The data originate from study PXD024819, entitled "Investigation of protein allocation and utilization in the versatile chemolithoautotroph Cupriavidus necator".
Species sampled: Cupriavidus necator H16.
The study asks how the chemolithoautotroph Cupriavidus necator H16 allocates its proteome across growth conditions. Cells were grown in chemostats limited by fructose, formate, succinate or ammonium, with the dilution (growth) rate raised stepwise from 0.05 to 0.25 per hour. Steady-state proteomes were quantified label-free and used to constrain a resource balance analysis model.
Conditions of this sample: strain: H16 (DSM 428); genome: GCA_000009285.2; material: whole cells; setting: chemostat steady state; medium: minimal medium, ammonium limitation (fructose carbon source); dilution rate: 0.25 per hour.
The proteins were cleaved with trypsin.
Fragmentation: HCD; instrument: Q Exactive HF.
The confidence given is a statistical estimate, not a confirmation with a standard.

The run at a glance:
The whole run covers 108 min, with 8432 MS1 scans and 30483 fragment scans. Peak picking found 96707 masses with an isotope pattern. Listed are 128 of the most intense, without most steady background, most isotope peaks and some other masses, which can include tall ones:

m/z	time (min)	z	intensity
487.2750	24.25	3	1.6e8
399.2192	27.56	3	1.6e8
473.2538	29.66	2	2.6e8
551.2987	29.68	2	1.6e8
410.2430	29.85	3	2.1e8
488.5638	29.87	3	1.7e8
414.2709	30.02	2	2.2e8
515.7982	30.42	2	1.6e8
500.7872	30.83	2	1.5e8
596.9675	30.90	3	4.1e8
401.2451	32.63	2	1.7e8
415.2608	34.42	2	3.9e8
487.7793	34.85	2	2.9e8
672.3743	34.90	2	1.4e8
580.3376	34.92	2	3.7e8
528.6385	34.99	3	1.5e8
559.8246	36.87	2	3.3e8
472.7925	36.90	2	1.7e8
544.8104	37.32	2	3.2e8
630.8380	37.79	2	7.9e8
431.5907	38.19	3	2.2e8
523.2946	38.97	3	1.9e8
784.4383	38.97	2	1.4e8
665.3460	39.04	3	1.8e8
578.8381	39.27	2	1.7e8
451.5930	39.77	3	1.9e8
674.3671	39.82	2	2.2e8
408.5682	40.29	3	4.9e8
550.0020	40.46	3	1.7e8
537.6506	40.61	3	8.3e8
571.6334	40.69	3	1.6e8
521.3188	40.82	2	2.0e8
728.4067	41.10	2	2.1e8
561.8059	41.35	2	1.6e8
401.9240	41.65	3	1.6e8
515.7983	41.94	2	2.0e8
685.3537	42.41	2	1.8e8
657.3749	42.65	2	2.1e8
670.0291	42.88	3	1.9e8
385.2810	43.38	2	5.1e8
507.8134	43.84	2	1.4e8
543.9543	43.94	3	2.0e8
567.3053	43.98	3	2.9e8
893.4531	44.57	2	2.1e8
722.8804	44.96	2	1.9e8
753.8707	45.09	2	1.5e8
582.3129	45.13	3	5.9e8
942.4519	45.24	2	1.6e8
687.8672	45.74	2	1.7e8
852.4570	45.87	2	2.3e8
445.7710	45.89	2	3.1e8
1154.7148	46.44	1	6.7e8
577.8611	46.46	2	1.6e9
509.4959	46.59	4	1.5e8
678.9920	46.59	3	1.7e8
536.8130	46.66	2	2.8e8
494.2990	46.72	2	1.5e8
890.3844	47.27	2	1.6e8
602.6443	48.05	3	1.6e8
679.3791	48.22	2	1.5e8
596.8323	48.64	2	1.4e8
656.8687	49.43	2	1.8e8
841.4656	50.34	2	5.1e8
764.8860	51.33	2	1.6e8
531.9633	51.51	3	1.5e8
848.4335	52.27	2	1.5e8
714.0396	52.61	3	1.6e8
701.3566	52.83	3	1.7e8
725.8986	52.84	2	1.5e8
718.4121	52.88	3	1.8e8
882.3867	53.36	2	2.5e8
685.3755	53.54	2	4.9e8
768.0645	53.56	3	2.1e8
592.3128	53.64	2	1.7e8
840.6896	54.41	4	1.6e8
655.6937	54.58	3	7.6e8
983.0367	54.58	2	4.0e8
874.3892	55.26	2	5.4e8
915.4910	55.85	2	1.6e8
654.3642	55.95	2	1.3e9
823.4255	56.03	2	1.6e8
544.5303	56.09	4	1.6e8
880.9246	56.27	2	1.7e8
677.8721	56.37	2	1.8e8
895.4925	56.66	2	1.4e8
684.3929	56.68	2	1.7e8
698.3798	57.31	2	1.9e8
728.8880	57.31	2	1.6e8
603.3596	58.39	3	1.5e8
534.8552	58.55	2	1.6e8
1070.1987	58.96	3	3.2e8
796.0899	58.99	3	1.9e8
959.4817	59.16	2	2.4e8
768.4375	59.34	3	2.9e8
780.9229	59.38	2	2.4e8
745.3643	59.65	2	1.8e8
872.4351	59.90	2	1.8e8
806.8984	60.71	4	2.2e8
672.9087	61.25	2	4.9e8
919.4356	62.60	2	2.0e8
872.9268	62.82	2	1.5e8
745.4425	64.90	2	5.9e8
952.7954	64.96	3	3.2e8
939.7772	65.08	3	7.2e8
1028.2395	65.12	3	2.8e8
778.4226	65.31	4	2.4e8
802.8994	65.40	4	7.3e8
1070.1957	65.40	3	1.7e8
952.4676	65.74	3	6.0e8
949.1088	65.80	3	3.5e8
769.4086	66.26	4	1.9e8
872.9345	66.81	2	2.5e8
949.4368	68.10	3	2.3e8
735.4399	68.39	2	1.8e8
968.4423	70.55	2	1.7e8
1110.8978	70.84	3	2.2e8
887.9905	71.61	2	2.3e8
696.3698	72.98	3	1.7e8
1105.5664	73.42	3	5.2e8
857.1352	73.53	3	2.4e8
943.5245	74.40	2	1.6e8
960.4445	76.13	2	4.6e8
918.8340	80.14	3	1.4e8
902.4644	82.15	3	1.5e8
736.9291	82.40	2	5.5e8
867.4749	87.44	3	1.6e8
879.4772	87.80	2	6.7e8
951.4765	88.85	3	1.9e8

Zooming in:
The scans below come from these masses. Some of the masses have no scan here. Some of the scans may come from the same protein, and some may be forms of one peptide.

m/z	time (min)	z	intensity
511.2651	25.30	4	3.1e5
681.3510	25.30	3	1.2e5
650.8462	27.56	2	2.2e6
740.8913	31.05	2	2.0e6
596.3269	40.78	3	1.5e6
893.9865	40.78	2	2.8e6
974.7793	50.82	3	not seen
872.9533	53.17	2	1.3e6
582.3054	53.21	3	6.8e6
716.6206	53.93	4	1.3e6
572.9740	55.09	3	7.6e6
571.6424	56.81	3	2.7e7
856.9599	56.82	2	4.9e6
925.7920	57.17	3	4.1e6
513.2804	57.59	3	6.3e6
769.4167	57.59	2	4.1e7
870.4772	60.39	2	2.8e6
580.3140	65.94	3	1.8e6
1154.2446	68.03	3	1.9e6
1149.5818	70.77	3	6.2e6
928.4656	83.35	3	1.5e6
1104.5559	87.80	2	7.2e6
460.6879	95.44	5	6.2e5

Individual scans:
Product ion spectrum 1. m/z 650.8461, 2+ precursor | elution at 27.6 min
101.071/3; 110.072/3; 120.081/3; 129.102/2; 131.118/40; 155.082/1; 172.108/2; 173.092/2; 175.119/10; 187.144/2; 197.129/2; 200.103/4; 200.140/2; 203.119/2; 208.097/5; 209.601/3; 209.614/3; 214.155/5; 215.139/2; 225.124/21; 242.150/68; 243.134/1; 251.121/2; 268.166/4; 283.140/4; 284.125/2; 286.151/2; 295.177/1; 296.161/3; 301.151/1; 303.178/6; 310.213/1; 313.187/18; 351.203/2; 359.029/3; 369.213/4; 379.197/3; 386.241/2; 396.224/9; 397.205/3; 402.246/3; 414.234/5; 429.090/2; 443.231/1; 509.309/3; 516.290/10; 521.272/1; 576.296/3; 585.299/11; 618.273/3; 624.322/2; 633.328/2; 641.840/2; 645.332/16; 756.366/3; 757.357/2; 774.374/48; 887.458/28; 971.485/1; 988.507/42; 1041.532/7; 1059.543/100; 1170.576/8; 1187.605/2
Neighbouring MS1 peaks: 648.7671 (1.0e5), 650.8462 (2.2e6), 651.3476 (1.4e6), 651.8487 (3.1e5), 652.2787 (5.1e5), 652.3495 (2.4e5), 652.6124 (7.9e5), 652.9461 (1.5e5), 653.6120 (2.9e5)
Peak labels: 101.071 [Imm-Q], 155.082 [int. AT-H2O], 172.108 [int. QA-CO], 173.092 [int. AT], 175.119 [y1], 187.144 [int. TI-CO], 197.129 [int. TI-H2O], 200.103 [int. QA], 214.155 [a2], 215.139 [int. TI], 225.124 [b2-NH3], 242.150 [b2], 243.134 [int. IE], 283.140 [int. QAT-H2O], 286.151 [y2-NH3], 295.177 [b3-H2O], 296.161 [b3-NH3], 301.151 [int. QAT], 303.178 [y2], 313.187 [b3], 386.241 [a4], 396.224 [b4-H2O], 397.205 [b4-NH3], 402.246 [y3], 414.234 [b4], 509.309 [b5-H2O], 516.290 [y4], 521.272 [y9-H2O^2+], 585.299 [y10-H2O^2+], 641.840 [precursor-H2O^2+], 645.332 [y5], 756.366 [y6-H2O], 774.374 [y6], 887.458 [y7], 971.485 [y8-NH3], 988.507 [y8], 1041.532 [y9-H2O], 1059.543 [y9], 1170.576 [y10-NH3], 1187.605 [y10]
Call: LQATIEENVQR (0.99)
Source protein: tRNA-2-methylthio-N(6)-dimethylallyladenosine synthase (miaB, Q0KE93)

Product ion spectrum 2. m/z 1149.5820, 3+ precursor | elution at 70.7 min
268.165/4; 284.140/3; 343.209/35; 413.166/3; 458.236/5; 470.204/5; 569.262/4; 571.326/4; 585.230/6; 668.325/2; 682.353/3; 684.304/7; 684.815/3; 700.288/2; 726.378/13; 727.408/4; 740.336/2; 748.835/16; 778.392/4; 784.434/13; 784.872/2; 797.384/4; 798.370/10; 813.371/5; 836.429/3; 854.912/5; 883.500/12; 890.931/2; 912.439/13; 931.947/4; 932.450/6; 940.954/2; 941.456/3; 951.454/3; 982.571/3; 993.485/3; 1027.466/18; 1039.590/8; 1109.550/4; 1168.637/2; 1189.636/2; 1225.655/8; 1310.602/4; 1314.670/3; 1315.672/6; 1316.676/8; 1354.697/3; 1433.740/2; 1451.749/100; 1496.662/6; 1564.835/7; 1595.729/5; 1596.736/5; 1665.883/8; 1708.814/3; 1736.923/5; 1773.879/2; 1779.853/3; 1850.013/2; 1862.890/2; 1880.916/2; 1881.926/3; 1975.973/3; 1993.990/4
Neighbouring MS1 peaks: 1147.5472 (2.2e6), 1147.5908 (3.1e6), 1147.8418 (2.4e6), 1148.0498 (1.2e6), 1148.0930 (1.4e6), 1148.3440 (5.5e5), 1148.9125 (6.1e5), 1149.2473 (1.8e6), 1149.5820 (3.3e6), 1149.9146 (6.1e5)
Peak labels: 284.140 [int. PW], 343.209 [y3], 413.166 [int. PEGE], 458.236 [y4], 470.204 [int. PWGE], 682.353 [int. PWGEVL], 700.288 [b6], 726.378 [y15^2+], 727.408 [y7], 748.835 [b13^2+], 784.434 [y8], 798.370 [b14^2+], 813.371 [b7], 854.912 [b15^2+], 883.500 [y9], 912.439 [b8], 931.947 [b17-H2O^2+], 932.450 [b17-H2O^2+ M+1], 940.954 [b17^2+], 941.456 [b17^2+ M+1], 982.571 [y10], 1027.466 [b9], 1039.590 [y11], 1168.637 [y12], 1225.655 [y13], 1310.602 [b11], 1316.676 [y26^2+], 1354.697 [y14], 1433.740 [y15-H2O], 1451.749 [y15], 1496.662 [b13], 1564.835 [y16], 1595.729 [b14], 1596.736 [b14 M+1], 1665.883 [y17], 1708.814 [b15], 1736.923 [y18], 1779.853 [b16], 1850.013 [y19], 1862.890 [b17-H2O], 1880.916 [b17], 1881.926 [b17 M+1], 1975.973 [b18-H2O], 1993.990 [b18]
Call: TWGHSMLVDPWGEVLATLPEGEGVVGGVIDPAR picked at isotope +2 (0.99)
Source protein: Carbon-nitrogen hydrolase family protein (nit, Q0KCK5)

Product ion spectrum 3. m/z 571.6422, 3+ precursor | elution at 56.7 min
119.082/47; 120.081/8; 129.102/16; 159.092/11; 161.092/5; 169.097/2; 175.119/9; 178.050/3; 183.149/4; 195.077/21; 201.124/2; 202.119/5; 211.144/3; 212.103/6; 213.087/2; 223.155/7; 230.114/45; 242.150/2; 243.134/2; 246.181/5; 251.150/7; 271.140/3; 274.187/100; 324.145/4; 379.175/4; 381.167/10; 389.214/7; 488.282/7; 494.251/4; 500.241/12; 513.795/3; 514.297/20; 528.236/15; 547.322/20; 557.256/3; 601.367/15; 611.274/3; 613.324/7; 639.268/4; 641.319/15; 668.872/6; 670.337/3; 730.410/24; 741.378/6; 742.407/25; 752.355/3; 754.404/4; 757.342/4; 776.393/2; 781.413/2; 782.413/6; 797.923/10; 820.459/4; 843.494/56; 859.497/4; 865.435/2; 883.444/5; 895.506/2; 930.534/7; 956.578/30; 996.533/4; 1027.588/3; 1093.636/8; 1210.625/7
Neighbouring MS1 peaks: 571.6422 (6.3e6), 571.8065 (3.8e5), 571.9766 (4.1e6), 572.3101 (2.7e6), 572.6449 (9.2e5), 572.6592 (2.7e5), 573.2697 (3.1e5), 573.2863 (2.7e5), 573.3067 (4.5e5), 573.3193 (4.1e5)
Peak labels: 120.081 [Imm-F], 159.092 [Imm-W], 175.119 [y1], 202.119 [a2], 212.103 [b2-H2O], 213.087 [b2-NH3], 223.155 [int. HI-CO], 230.114 [b2], 243.134 [int. IE], 251.150 [int. HI], 274.187 [y2], 324.145 [int. WH], 379.175 [b6^2+], 381.167 [int. GWH], 389.214 [y3], 488.282 [y4], 494.251 [int. GWHI], 528.236 [int. FGWH], 547.322 [y9^2+], 601.367 [y5], 613.324 [b10^2+], 668.872 [y11^2+], 730.410 [y6], 742.407 [y12^2+], 757.342 [b6], 797.923 [y13-NH3^2+], 843.494 [y7], 956.578 [y8], 1093.636 [y9]
Call: TQFGWHIIELVDVR (0.99)
Source protein: peptidylprolyl isomerase (H16_A1514, Q0KBH5)

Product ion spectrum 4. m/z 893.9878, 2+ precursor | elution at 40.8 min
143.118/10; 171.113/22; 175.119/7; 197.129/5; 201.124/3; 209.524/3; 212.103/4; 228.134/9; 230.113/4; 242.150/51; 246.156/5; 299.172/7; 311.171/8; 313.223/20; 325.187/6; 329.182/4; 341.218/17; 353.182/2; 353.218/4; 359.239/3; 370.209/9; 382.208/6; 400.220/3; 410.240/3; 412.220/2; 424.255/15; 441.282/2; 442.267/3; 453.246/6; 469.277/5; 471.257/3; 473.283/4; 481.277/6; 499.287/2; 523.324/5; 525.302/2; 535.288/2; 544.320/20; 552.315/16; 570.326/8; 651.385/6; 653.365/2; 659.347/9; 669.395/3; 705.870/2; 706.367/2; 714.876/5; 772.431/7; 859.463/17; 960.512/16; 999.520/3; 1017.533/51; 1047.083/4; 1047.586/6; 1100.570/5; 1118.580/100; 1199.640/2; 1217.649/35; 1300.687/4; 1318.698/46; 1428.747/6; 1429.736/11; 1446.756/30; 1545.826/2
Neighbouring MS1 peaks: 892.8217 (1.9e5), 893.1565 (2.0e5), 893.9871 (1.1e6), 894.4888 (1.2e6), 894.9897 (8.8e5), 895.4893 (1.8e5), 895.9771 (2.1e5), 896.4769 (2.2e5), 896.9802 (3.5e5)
Peak labels: 143.118 [a2], 171.113 [b2], 175.119 [y1], 201.124 [int. TV], 212.103 [int. QT-H2O], 228.134 [int. VQ], 230.113 [int. QT], 242.150 [b3], 246.156 [y2], 299.172 [int. AVQ], 311.171 [int. VQT-H2O], 313.223 [a4], 329.182 [int. VQT], 341.218 [b4], 359.239 [y3], 370.209 [int. AAVQ], 400.220 [int. AVQT], 441.282 [a5], 469.277 [b5], 473.283 [y4], 544.320 [y5], 552.315 [b6-H2O], 570.326 [b6], 651.385 [b7-H2O], 659.347 [y6], 669.395 [b7], 714.876 [y14-H2O^2+], 772.431 [y7], 859.463 [y8], 960.512 [y9], 999.520 [y10-H2O], 1017.533 [y10], 1100.570 [y11-H2O], 1118.580 [y11], 1199.640 [y12-H2O], 1217.649 [y12], 1300.687 [y13-H2O], 1318.698 [y13], 1429.736 [y14-NH3], 1446.756 [y14], 1545.826 [y15]
Call: VAAVQTVTGTSLDANLAR (0.99)
Source protein: Carbon-nitrogen hydrolase family protein (nit, Q0KCK5)

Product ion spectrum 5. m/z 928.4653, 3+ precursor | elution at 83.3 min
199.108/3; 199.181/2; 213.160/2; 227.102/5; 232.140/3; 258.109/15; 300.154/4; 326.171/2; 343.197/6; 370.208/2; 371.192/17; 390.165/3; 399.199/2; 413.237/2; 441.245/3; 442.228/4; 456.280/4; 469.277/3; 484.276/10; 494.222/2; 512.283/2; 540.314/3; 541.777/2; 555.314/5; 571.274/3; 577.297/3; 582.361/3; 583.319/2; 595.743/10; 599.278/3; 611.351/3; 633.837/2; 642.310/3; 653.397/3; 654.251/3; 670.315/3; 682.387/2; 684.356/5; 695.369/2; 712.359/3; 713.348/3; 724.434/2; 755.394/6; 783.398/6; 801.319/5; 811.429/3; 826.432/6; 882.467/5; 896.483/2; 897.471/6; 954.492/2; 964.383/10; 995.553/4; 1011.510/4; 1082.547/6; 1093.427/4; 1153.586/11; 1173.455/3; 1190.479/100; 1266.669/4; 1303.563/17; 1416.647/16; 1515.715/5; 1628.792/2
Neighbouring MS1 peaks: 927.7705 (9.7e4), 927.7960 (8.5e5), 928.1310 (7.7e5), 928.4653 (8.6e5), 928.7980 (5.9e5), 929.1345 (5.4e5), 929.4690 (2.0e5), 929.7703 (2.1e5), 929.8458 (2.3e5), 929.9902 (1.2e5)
Peak labels: 199.108 [int. PE-CO], 213.160 [int. LV], 227.102 [int. PE], 232.140 [y2], 258.109 [b3], 300.154 [int. DAL], 343.197 [a4], 371.192 [b4], 390.165 [int. PEY], 413.237 [int. DALI], 456.280 [a5], 484.276 [b5], 494.222 [y4], 555.314 [b6], 595.743 [y9^2+], 654.251 [y5], 684.356 [b7], 755.394 [b8], 801.319 [y6], 826.432 [b9], 897.471 [b10], 954.492 [b11], 964.383 [y7], 1011.510 [b12], 1082.547 [b13], 1093.427 [y8], 1153.586 [b14], 1173.455 [y9-NH3], 1190.479 [y9], 1266.669 [b15], 1303.563 [y10], 1416.647 [y11], 1515.715 [y12], 1628.792 [y13]
Call: ADALIAEAAAGGAALVLLPEYFC(+57.02)MMGR picked at isotope +2 (0.99)
Source protein: Carbon-nitrogen hydrolase family protein (nit, Q0KCK5)

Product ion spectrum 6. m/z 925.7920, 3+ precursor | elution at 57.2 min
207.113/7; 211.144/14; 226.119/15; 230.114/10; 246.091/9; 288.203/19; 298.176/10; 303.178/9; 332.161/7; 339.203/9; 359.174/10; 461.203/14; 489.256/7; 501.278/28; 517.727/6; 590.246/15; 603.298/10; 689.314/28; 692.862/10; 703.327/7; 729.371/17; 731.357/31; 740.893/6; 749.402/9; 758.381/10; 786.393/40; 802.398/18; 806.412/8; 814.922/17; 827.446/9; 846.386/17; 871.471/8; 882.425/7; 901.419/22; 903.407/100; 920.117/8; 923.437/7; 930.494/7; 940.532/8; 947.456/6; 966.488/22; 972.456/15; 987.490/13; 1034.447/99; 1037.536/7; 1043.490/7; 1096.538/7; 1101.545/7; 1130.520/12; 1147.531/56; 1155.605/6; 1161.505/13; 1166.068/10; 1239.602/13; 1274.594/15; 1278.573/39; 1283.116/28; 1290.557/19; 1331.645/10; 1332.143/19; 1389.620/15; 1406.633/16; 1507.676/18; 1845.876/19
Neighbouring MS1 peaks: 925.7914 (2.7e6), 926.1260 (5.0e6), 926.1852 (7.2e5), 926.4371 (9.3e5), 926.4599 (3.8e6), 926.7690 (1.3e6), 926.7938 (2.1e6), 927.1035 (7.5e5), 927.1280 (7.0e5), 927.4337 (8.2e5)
Peak labels: 211.144 [b2], 226.119 [int. PQ], 230.114 [int. TQ], 298.176 [b3], 303.178 [y2], 332.161 [int. PSF], 339.203 [int. PQL], 461.203 [int. PSFE], 489.256 [y3], 517.727 [y8^2+], 590.246 [int. PSFEE], 603.298 [y4], 689.314 [int. PSFEEV], 703.327 [b6], 731.357 [y5], 740.893 [b13-NH3^2+], 749.402 [b13^2+], 802.398 [b7], 806.412 [b14-NH3^2+], 814.922 [b14^2+], 846.386 [y6], 871.471 [b15^2+], 903.407 [y7], 920.117 [precursor-NH3^3+], 923.437 [y15^2+], 930.494 [b8], 987.490 [y16^2+], 1034.447 [y8], 1101.545 [y18^2+], 1147.531 [y9], 1155.605 [b10], 1166.068 [y19^2+], 1239.602 [y20^2+], 1274.594 [y21-NH3^2+], 1278.573 [y10], 1283.116 [y21^2+], 1331.645 [y22^2+], 1332.143 [y22^2+ M+1], 1406.633 [y11], 1507.676 [y12], 1845.876 [y15]
Call: IPSFEEVKPQLTQMLMGDQNWQR (0.99)
Source protein: peptidylprolyl isomerase (H16_A1514, Q0KBH5)
Probable co-eluting peptide: NMITGAAQMDGAILVC(+57.02)SAADGPMPQTR/3 at m/z 926.10, with 246.091 [b2], 359.174 [b3], 501.278 [y4], 729.371 [y6], 786.393 [y7], 901.419 [y8], 972.456 [y9], 1043.490 [y10], 1130.520 [y11], 1161.505 [b12], 1290.557 [y12], 1389.620 [y13]

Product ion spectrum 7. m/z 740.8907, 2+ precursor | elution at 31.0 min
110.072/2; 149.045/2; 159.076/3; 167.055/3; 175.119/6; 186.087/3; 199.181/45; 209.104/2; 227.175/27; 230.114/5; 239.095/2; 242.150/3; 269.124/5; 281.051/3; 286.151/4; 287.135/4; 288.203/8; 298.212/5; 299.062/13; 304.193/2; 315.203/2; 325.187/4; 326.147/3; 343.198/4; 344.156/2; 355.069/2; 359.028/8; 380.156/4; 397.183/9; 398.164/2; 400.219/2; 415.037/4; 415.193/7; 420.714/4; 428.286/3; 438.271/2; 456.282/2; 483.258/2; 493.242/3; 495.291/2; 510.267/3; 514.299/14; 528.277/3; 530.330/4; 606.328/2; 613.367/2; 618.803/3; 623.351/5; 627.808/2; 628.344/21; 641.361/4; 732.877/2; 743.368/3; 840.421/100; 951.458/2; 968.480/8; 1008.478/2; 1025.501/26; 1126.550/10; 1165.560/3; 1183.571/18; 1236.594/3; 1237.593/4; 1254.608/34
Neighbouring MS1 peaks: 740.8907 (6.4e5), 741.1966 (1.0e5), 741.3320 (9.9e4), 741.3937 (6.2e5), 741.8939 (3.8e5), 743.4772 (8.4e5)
Peak labels: 159.076 [int. GT], 175.119 [y1], 186.087 [int. GQ], 199.181 [a2], 227.175 [b2], 230.114 [int. AGT], 242.150 [int. IAG], 269.124 [int. TGQ-H2O], 287.135 [int. TGQ], 288.203 [y2], 298.212 [b3], 343.198 [int. IAGT], 344.156 [int. GTGQ], 400.219 [y3-NH3], 420.714 [y7^2+], 428.286 [a5], 438.271 [b5-H2O], 456.282 [b5], 495.291 [b6-H2O], 514.299 [y4], 613.367 [a7], 618.803 [y12-H2O^2+], 623.351 [b7-H2O], 627.808 [y12^2+], 628.344 [y5], 641.361 [b7], 743.368 [y6], 840.421 [y7], 951.458 [y8-NH3], 968.480 [y8], 1008.478 [y9-NH3], 1025.501 [y9], 1126.550 [y10], 1165.560 [y11-H2O], 1183.571 [y11], 1236.594 [y12-H2O], 1237.593 [y12-H2O M+1], 1254.608 [y12]
Call: LIAGTGQPDNPELR (0.99)
Source protein: peptidylprolyl isomerase (H16_A1514, Q0KBH5)

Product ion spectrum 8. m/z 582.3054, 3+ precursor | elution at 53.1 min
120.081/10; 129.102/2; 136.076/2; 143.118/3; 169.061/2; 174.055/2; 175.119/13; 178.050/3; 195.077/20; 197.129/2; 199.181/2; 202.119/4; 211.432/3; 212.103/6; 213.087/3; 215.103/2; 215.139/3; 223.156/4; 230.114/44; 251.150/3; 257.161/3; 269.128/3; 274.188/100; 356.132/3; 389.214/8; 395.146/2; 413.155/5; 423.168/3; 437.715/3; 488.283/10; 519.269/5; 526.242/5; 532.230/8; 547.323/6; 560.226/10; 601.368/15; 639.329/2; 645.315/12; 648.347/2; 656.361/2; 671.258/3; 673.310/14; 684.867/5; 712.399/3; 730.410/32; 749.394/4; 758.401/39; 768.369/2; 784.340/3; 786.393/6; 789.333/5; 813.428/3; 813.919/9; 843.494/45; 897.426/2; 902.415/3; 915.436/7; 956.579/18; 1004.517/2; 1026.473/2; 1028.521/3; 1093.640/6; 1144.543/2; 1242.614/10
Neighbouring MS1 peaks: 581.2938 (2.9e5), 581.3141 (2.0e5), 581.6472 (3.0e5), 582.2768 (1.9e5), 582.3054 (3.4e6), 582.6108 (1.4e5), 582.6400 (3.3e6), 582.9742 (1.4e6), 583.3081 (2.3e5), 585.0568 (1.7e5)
Relative to scan 3, the neutral mass is about 31.99 Da heavier. The peaks in common include that scan's y3, y4, y5, y6, y7, y8, y9 and y9^2+. Shifted by that mass, divided by the ion's charge: that scan's b6 to 789.333, y11^2+ to 684.867, y12^2+ to 758.401.
Peak labels: 120.081 [Imm-F], 175.119 [y1], 202.119 [a2], 212.103 [b2-H2O], 213.087 [b2-NH3], 215.103 [int. VD], 223.156 [int. HI-CO], 230.114 [b2], 251.150 [int. HI], 257.161 [y2-NH3], 274.188 [y2], 389.214 [y3], 413.155 [int. GW(+31.99)H], 423.168 [int. FGW(+31.99)], 488.283 [y4], 526.242 [int. GW(+31.99)HI], 547.323 [y9^2+], 560.226 [int. FGW(+31.99)H], 601.368 [y5], 656.361 [y10^2+], 684.867 [y11^2+], 712.399 [y6-H2O], 730.410 [y6], 749.394 [y12-H2O^2+], 758.401 [y12^2+], 789.333 [b6], 813.428 [y13-H2O^2+], 813.919 [y13-NH3^2+], 843.494 [y7], 902.415 [b7], 956.579 [y8], 1093.640 [y9], 1144.543 [b9]
Call: TQFGW(+31.99)HIIELVDVR (0.90)
Source protein: peptidylprolyl isomerase (H16_A1514, Q0KBH5)

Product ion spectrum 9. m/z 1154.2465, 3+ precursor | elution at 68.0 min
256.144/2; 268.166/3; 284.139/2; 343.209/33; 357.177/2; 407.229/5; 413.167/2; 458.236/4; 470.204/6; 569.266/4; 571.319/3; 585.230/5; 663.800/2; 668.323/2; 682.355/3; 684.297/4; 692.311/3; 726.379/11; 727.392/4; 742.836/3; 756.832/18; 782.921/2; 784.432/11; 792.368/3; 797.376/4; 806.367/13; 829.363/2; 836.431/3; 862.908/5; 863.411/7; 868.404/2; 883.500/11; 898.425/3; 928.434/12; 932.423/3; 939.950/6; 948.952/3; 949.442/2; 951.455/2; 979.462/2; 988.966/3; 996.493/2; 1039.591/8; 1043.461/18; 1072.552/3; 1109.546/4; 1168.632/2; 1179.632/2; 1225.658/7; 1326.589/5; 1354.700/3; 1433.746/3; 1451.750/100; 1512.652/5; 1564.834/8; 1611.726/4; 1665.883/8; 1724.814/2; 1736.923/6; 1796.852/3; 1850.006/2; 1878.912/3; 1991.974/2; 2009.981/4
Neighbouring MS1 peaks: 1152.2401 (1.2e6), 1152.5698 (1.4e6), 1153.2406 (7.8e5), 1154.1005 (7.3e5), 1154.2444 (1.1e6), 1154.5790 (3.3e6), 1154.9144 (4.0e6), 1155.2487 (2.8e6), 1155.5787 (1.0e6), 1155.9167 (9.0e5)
Peak labels: 256.144 [int. PW-CO], 284.139 [int. PW], 343.209 [y3], 413.167 [int. PEGE], 458.236 [y4], 470.204 [int. PWGE], 571.319 [y5], 663.800 [b11^2+], 682.355 [int. PWGEVL], 692.311 [b12^2+], 726.379 [y15^2+], 756.832 [b13^2+], 782.921 [y16^2+], 784.432 [y8], 806.367 [b14^2+], 829.363 [b7], 862.908 [b15^2+], 863.411 [b15^2+ M+1], 883.500 [y9], 898.425 [b16^2+], 928.434 [b8], 939.950 [b17-H2O^2+], 948.952 [b17^2+], 979.462 [b9-CH4SO], 996.493 [b18-H2O^2+], 1039.591 [y11], 1043.461 [b9], 1109.546 [b20-H2O^2+], 1168.632 [y12], 1225.658 [y13], 1326.589 [b11], 1354.700 [y14], 1433.746 [y15-H2O], 1451.750 [y15], 1512.652 [b13], 1564.834 [y16], 1611.726 [b14], 1665.883 [y17], 1724.814 [b15], 1736.923 [y18], 1850.006 [y19], 1991.974 [b18-H2O], 2009.981 [b18]
Call: TWGHSM(+15.99)LVDPWGEVLATLPEGEGVVGGVIDPAR (0.99)
Source protein: Carbon-nitrogen hydrolase family protein (nit, Q0KCK5)

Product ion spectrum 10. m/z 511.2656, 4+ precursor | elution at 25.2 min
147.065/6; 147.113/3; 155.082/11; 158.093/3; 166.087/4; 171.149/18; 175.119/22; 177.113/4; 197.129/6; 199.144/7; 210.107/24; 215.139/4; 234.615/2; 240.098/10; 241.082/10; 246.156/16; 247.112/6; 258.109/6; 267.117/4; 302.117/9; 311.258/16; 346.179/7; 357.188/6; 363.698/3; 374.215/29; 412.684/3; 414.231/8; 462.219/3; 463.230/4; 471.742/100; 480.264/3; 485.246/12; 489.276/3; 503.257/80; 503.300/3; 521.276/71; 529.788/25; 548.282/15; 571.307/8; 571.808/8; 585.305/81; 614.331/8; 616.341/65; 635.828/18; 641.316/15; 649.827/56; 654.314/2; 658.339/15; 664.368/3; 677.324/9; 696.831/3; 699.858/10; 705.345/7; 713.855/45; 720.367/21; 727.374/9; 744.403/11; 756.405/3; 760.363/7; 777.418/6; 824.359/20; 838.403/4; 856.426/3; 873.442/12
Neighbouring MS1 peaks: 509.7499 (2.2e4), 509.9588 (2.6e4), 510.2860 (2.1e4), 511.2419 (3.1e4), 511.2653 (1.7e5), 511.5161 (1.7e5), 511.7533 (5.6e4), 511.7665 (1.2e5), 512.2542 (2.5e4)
Peak labels: 158.093 [y1-NH3], 175.119 [y1], 197.129 [int. LT-H2O], 215.139 [int. LT], 240.098 [int. QE-H2O], 246.156 [y2], 258.109 [int. QE], 357.188 [y3-NH3], 363.698 [y6-H2O^2+], 374.215 [y3], 414.231 [b7^2+], 463.230 [b8-NH3^2+], 471.742 [b8^2+], 485.246 [y4-H2O], 503.257 [y4], 521.276 [b9^2+], 585.305 [b10^2+], 616.341 [y5], 641.316 [b11-NH3^2+], 649.827 [b11^2+], 705.345 [b12-NH3^2+], 713.855 [b12^2+], 727.374 [y6-NH3], 744.403 [y6], 873.442 [y7]
Call: RGLTQRDDVQEQLEQAR (0.99)
Source protein: peptidylprolyl isomerase (H16_A1514, Q0KBH5)

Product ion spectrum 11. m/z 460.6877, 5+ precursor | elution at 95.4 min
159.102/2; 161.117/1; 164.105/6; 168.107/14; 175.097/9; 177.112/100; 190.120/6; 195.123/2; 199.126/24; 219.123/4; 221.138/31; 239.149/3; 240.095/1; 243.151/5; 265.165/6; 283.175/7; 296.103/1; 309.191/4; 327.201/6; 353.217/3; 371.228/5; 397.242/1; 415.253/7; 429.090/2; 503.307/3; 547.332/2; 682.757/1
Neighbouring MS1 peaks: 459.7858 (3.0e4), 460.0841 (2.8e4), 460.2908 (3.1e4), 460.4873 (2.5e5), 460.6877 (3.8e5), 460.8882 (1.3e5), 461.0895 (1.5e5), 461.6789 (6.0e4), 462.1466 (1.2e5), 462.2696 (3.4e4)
Peak labels: -
Call: no reliable match

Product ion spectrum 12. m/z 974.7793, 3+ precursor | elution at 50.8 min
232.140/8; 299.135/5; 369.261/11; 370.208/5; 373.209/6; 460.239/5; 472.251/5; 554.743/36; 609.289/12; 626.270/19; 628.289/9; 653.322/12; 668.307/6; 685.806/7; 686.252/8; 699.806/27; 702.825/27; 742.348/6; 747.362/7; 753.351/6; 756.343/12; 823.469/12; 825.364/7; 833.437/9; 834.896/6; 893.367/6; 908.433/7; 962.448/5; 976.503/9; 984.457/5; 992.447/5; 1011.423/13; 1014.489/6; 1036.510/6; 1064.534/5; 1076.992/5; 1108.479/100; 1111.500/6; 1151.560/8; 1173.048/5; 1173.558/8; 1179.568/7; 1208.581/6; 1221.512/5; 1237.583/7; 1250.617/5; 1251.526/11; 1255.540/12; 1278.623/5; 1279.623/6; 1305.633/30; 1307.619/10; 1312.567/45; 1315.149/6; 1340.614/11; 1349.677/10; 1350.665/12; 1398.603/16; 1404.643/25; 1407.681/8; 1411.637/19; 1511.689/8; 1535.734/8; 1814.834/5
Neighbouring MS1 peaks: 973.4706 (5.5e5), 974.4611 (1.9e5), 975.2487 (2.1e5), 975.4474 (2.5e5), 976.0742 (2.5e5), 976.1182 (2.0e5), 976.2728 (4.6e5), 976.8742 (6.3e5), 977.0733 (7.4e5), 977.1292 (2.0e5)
Peak labels: 369.261 [b3], 554.743 [y10^2+], 609.289 [y5], 626.270 [b11^2+], 699.806 [b12^2+], 756.343 [b13^2+], 825.364 [y7], 962.448 [b8], 1011.423 [y9], 1108.479 [y10], 1251.526 [b11], 1255.540 [y11], 1312.567 [y12], 1398.603 [b12], 1411.637 [y13], 1511.689 [b13], 1814.834 [b16]
Call: VLRPDM(+15.99)SM(+15.99)SSDFIVGFPGETDADFEK (0.90)
Source protein: tRNA-2-methylthio-N(6)-dimethylallyladenosine synthase (miaB, Q0KE93)

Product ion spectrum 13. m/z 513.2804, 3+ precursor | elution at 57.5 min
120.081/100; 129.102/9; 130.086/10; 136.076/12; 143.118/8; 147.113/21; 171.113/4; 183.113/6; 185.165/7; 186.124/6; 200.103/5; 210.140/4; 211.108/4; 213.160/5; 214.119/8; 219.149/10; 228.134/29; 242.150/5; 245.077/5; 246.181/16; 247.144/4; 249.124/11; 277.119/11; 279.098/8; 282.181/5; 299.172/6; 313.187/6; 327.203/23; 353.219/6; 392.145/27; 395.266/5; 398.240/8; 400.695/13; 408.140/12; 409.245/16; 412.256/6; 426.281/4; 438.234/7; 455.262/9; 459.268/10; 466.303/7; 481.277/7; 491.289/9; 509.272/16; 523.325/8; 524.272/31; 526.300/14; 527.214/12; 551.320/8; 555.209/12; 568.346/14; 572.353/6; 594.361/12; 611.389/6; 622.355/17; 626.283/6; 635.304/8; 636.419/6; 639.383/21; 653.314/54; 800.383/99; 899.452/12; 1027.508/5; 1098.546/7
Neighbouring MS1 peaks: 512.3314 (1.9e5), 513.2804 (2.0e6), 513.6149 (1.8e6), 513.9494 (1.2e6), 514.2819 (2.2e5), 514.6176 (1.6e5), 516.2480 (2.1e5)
Peak labels: 120.081 [Imm-F], 129.102 [y1-H2O], 130.086 [y1-NH3], 136.076 [Imm-Y], 143.118 [int. AV-CO], 147.113 [y1], 171.113 [int. AV], 185.165 [int. VL-CO], 186.124 [int. NV-CO], 200.103 [int. AGA], 211.108 [b2-NH3], 213.160 [int. VL], 214.119 [int. NV], 219.149 [int. VF-CO], 228.134 [b2], 242.150 [int. LAG], 245.077 [int. ED], 246.181 [y2], 247.144 [int. VF], 249.124 [int. FE-CO], 277.119 [int. FE], 279.098 [int. DY], 299.172 [int. AGAV], 313.187 [int. LAGA], 327.203 [b3], 392.145 [int. FED], 398.240 [int. NVLA], 400.695 [y6^2+], 408.140 [int. EDY], 409.245 [y3], 524.272 [y4], 551.320 [b6-NH3], 555.209 [int. FEDY], 568.346 [b6], 611.389 [a7], 622.355 [b7-NH3], 635.304 [y5-H2O], 639.383 [b7], 653.314 [y5], 800.383 [y6], 899.452 [y7], 1027.508 [y9], 1098.546 [y10]
Call: LNVLAGAVFEDYVK (0.99)
Source protein: peptidylprolyl isomerase (H16_A1514, Q0KBH5)

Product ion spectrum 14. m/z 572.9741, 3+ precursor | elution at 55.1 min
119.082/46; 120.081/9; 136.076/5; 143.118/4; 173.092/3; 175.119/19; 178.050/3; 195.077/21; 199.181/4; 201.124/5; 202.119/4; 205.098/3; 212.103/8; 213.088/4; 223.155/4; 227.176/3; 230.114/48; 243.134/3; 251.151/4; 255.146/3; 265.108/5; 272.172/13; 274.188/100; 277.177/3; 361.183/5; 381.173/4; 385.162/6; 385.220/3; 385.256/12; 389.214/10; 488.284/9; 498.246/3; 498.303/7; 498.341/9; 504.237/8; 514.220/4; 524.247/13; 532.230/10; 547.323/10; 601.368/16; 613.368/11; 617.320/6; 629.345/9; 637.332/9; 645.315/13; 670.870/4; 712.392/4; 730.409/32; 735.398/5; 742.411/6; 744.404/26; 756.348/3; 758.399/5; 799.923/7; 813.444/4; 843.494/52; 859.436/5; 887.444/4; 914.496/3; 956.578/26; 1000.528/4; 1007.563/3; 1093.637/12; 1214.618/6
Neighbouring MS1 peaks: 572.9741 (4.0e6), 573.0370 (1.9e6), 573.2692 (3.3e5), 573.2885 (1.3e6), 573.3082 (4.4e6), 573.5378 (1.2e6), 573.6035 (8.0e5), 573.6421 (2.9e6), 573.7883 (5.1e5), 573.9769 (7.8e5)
Against scan 3, this peptide measures about 4.00 Da heavier. Recurring here: scan 3's y3, y4, y5, y6, y7, y8, y9 and y9^2+. Moved by the same mass, divided by the ion's charge: scan 3's b6^2+ to 381.173, y11^2+ to 670.870, y12^2+ to 744.404.
Peak labels: 120.081 [Imm-F], 175.119 [y1], 199.181 [int. II-CO], 202.119 [a2], 205.098 [int. FG], 212.103 [b2-H2O], 213.088 [b2-NH3], 223.155 [int. HI-CO], 227.176 [int. II], 230.114 [b2], 243.134 [int. IE], 251.151 [int. HI], 274.188 [y2], 381.173 [b6^2+], 385.162 [int. GW(+3.99)H], 389.214 [y3], 488.284 [y4], 498.246 [int. GW(+3.99)HI], 532.230 [int. FGW(+3.99)H], 547.323 [y9^2+], 601.368 [y5], 670.870 [y11^2+], 712.392 [y6-H2O], 730.409 [y6], 735.398 [y12-H2O^2+], 744.404 [y12^2+], 799.923 [y13-NH3^2+], 843.494 [y7], 956.578 [y8], 1093.637 [y9]
Call: TQFGW(+3.99)HIIELVDVR (0.90)
Source protein: peptidylprolyl isomerase (H16_A1514, Q0KBH5)

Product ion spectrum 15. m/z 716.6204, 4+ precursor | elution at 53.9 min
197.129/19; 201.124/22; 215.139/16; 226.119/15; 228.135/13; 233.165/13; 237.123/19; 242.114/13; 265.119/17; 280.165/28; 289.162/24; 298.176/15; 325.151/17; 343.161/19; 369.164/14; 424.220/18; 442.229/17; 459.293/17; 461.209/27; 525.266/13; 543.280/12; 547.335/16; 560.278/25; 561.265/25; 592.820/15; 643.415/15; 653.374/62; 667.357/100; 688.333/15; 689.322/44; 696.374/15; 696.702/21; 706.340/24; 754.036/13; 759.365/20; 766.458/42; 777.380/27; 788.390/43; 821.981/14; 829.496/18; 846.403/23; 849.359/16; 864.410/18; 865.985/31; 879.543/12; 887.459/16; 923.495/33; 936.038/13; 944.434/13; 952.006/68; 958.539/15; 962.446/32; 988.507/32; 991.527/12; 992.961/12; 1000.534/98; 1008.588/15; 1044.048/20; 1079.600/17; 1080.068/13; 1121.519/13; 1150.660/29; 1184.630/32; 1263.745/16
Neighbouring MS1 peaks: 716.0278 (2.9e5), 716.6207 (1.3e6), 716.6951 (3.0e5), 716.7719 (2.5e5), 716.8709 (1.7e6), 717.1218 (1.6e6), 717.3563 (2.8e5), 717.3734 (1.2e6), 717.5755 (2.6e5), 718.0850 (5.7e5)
Peak labels: 201.124 [int. TV], 237.123 [int. TY-CO], 242.114 [b3], 265.119 [int. TY], 325.151 [b4-H2O], 343.161 [b4], 424.220 [b5-H2O], 442.229 [b5], 459.293 [y5], 525.266 [b6-H2O], 543.280 [b6], 653.374 [y7], 667.357 [y21^3+], 688.333 [b7-H2O], 696.374 [y22^3+], 696.702 [y22^3+ M+1], 706.340 [b7], 759.365 [b8-H2O], 766.458 [y8], 777.380 [b8], 846.403 [b9-H2O], 864.410 [b9], 865.985 [y18^2+], 879.543 [y9], 923.495 [y19^2+], 952.006 [y20^2+], 991.527 [y21-H2O^2+], 992.961 [b21^2+], 1000.534 [y21^2+], 1008.588 [y10], 1044.048 [y22^2+], 1150.660 [y12], 1263.745 [y13]
Call: SPGTVTYASPGN(+0.98)GTTAHLAAEIIGHAAGIK (0.98)
Source protein: Probable extra-cytoplasmic solute receptor (H16_B2439, Q0JYF3)

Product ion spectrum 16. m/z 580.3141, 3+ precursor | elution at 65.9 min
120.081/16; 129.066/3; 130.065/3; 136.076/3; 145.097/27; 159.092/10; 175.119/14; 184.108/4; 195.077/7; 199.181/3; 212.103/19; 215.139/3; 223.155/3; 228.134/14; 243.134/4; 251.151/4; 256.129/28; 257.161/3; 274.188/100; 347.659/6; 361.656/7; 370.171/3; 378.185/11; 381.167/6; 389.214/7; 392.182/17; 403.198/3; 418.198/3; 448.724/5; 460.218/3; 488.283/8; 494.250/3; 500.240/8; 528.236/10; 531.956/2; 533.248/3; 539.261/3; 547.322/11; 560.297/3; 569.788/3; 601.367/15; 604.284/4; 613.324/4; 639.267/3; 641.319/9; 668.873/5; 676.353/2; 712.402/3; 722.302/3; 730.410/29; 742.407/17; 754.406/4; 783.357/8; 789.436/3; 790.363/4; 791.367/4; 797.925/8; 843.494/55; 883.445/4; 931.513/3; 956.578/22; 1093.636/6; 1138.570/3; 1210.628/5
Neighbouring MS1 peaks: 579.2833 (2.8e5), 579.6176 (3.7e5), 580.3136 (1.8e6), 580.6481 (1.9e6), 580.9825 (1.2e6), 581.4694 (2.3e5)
Compared with scan 3, this peptide measures about 26.02 Da heavier. Recurring here: scan 3's y5, y6, y7, y8, y9, y9^2+, y11^2+ and y12^2+. Moved by the same mass, divided by the ion's charge: scan 3's b2 to 256.129, b6 to 783.357, b6^2+ to 392.182.
Peak labels: 120.081 [Imm-F], 159.092 [Imm-W], 175.119 [y1], 215.139 [int. IE-CO], 223.155 [int. HI-CO], 228.134 [a2], 243.134 [int. IE], 251.151 [int. HI], 256.129 [b2], 257.161 [y2-NH3], 274.188 [y2], 381.167 [int. GWH], 389.214 [y3], 392.182 [b6^2+], 403.198 [b3], 448.724 [b7^2+], 460.218 [b4], 488.283 [y4], 494.250 [int. GWHI], 528.236 [int. FGWH], 547.322 [y9^2+], 569.788 [b9^2+], 601.367 [y5], 668.873 [y11^2+], 712.402 [y6-H2O], 730.410 [y6], 742.407 [y12^2+], 783.357 [b6], 797.925 [y13-NH3^2+], 843.494 [y7], 956.578 [y8], 1093.636 [y9], 1138.570 [b9]
Call: (+26.02)-TQFGWHIIELVDVR (0.85) / none of these (0.15)
Source protein: peptidylprolyl isomerase (H16_A1514, Q0KBH5)

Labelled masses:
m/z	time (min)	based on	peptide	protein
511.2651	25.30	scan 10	RGLTQRDDVQEQLEQAR	peptidylprolyl isomerase (Q0KBH5)
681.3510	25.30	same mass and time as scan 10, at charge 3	RGLTQRDDVQEQLEQAR	peptidylprolyl isomerase (Q0KBH5)
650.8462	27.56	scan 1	LQATIEENVQR	miaB
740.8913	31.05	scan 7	LIAGTGQPDNPELR	peptidylprolyl isomerase (Q0KBH5)
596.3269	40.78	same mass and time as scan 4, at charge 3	VAAVQTVTGTSLDANLAR	nit
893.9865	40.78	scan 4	VAAVQTVTGTSLDANLAR	nit
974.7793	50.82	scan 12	VLRPDM(+15.99)SM(+15.99)SSDFIVGFPGETDADFEK	miaB
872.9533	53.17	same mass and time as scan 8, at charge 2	TQFGW(+31.99)HIIELVDVR	peptidylprolyl isomerase (Q0KBH5)
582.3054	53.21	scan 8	TQFGW(+31.99)HIIELVDVR	peptidylprolyl isomerase (Q0KBH5)
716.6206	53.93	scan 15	SPGTVTYASPGN(+0.98)GTTAHLAAEIIGHAAGIK	Probable extra-cytoplasmic solute receptor (Q0JYF3)
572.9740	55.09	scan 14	TQFGW(+3.99)HIIELVDVR	peptidylprolyl isomerase (Q0KBH5)
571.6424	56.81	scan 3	TQFGWHIIELVDVR	peptidylprolyl isomerase (Q0KBH5)
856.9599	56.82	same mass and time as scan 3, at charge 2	TQFGWHIIELVDVR	peptidylprolyl isomerase (Q0KBH5)
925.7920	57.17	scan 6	IPSFEEVKPQLTQMLMGDQNWQR	peptidylprolyl isomerase (Q0KBH5)
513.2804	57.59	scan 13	LNVLAGAVFEDYVK	peptidylprolyl isomerase (Q0KBH5)
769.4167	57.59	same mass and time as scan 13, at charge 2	LNVLAGAVFEDYVK	peptidylprolyl isomerase (Q0KBH5)
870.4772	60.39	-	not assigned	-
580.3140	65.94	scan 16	(+26.02)-TQFGWHIIELVDVR	peptidylprolyl isomerase (Q0KBH5)
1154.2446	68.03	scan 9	TWGHSM(+15.99)LVDPWGEVLATLPEGEGVVGGVIDPAR	nit
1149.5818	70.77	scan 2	TWGHSMLVDPWGEVLATLPEGEGVVGGVIDPAR picked at isotope +2	nit
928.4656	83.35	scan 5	ADALIAEAAAGGAALVLLPEYFC(+57.02)MMGR picked at isotope +2	nit
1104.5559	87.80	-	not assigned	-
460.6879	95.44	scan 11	not assigned	-

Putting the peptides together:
- Scans 1 and 12: 2 peptides of tRNA-2-methylthio-N(6)-dimethylallyladenosine synthase (miaB, Q0KE93). These scans cover residues 295-320 and 365-375 of its 450 residues.
- Scans 2, 4, 5 and 9: 3 peptides of Carbon-nitrogen hydrolase family protein (nit, Q0KCK5). These scans cover residues 12-56 and 228-260 of its 276 residues.
- Scans 3, 6, 7, 8, 10, 13, 14 and 16: 5 peptides of peptidylprolyl isomerase (H16_A1514, Q0KBH5). These scans cover residues 42-55, 75-105, 208-221 and 225-247 of its 264 residues.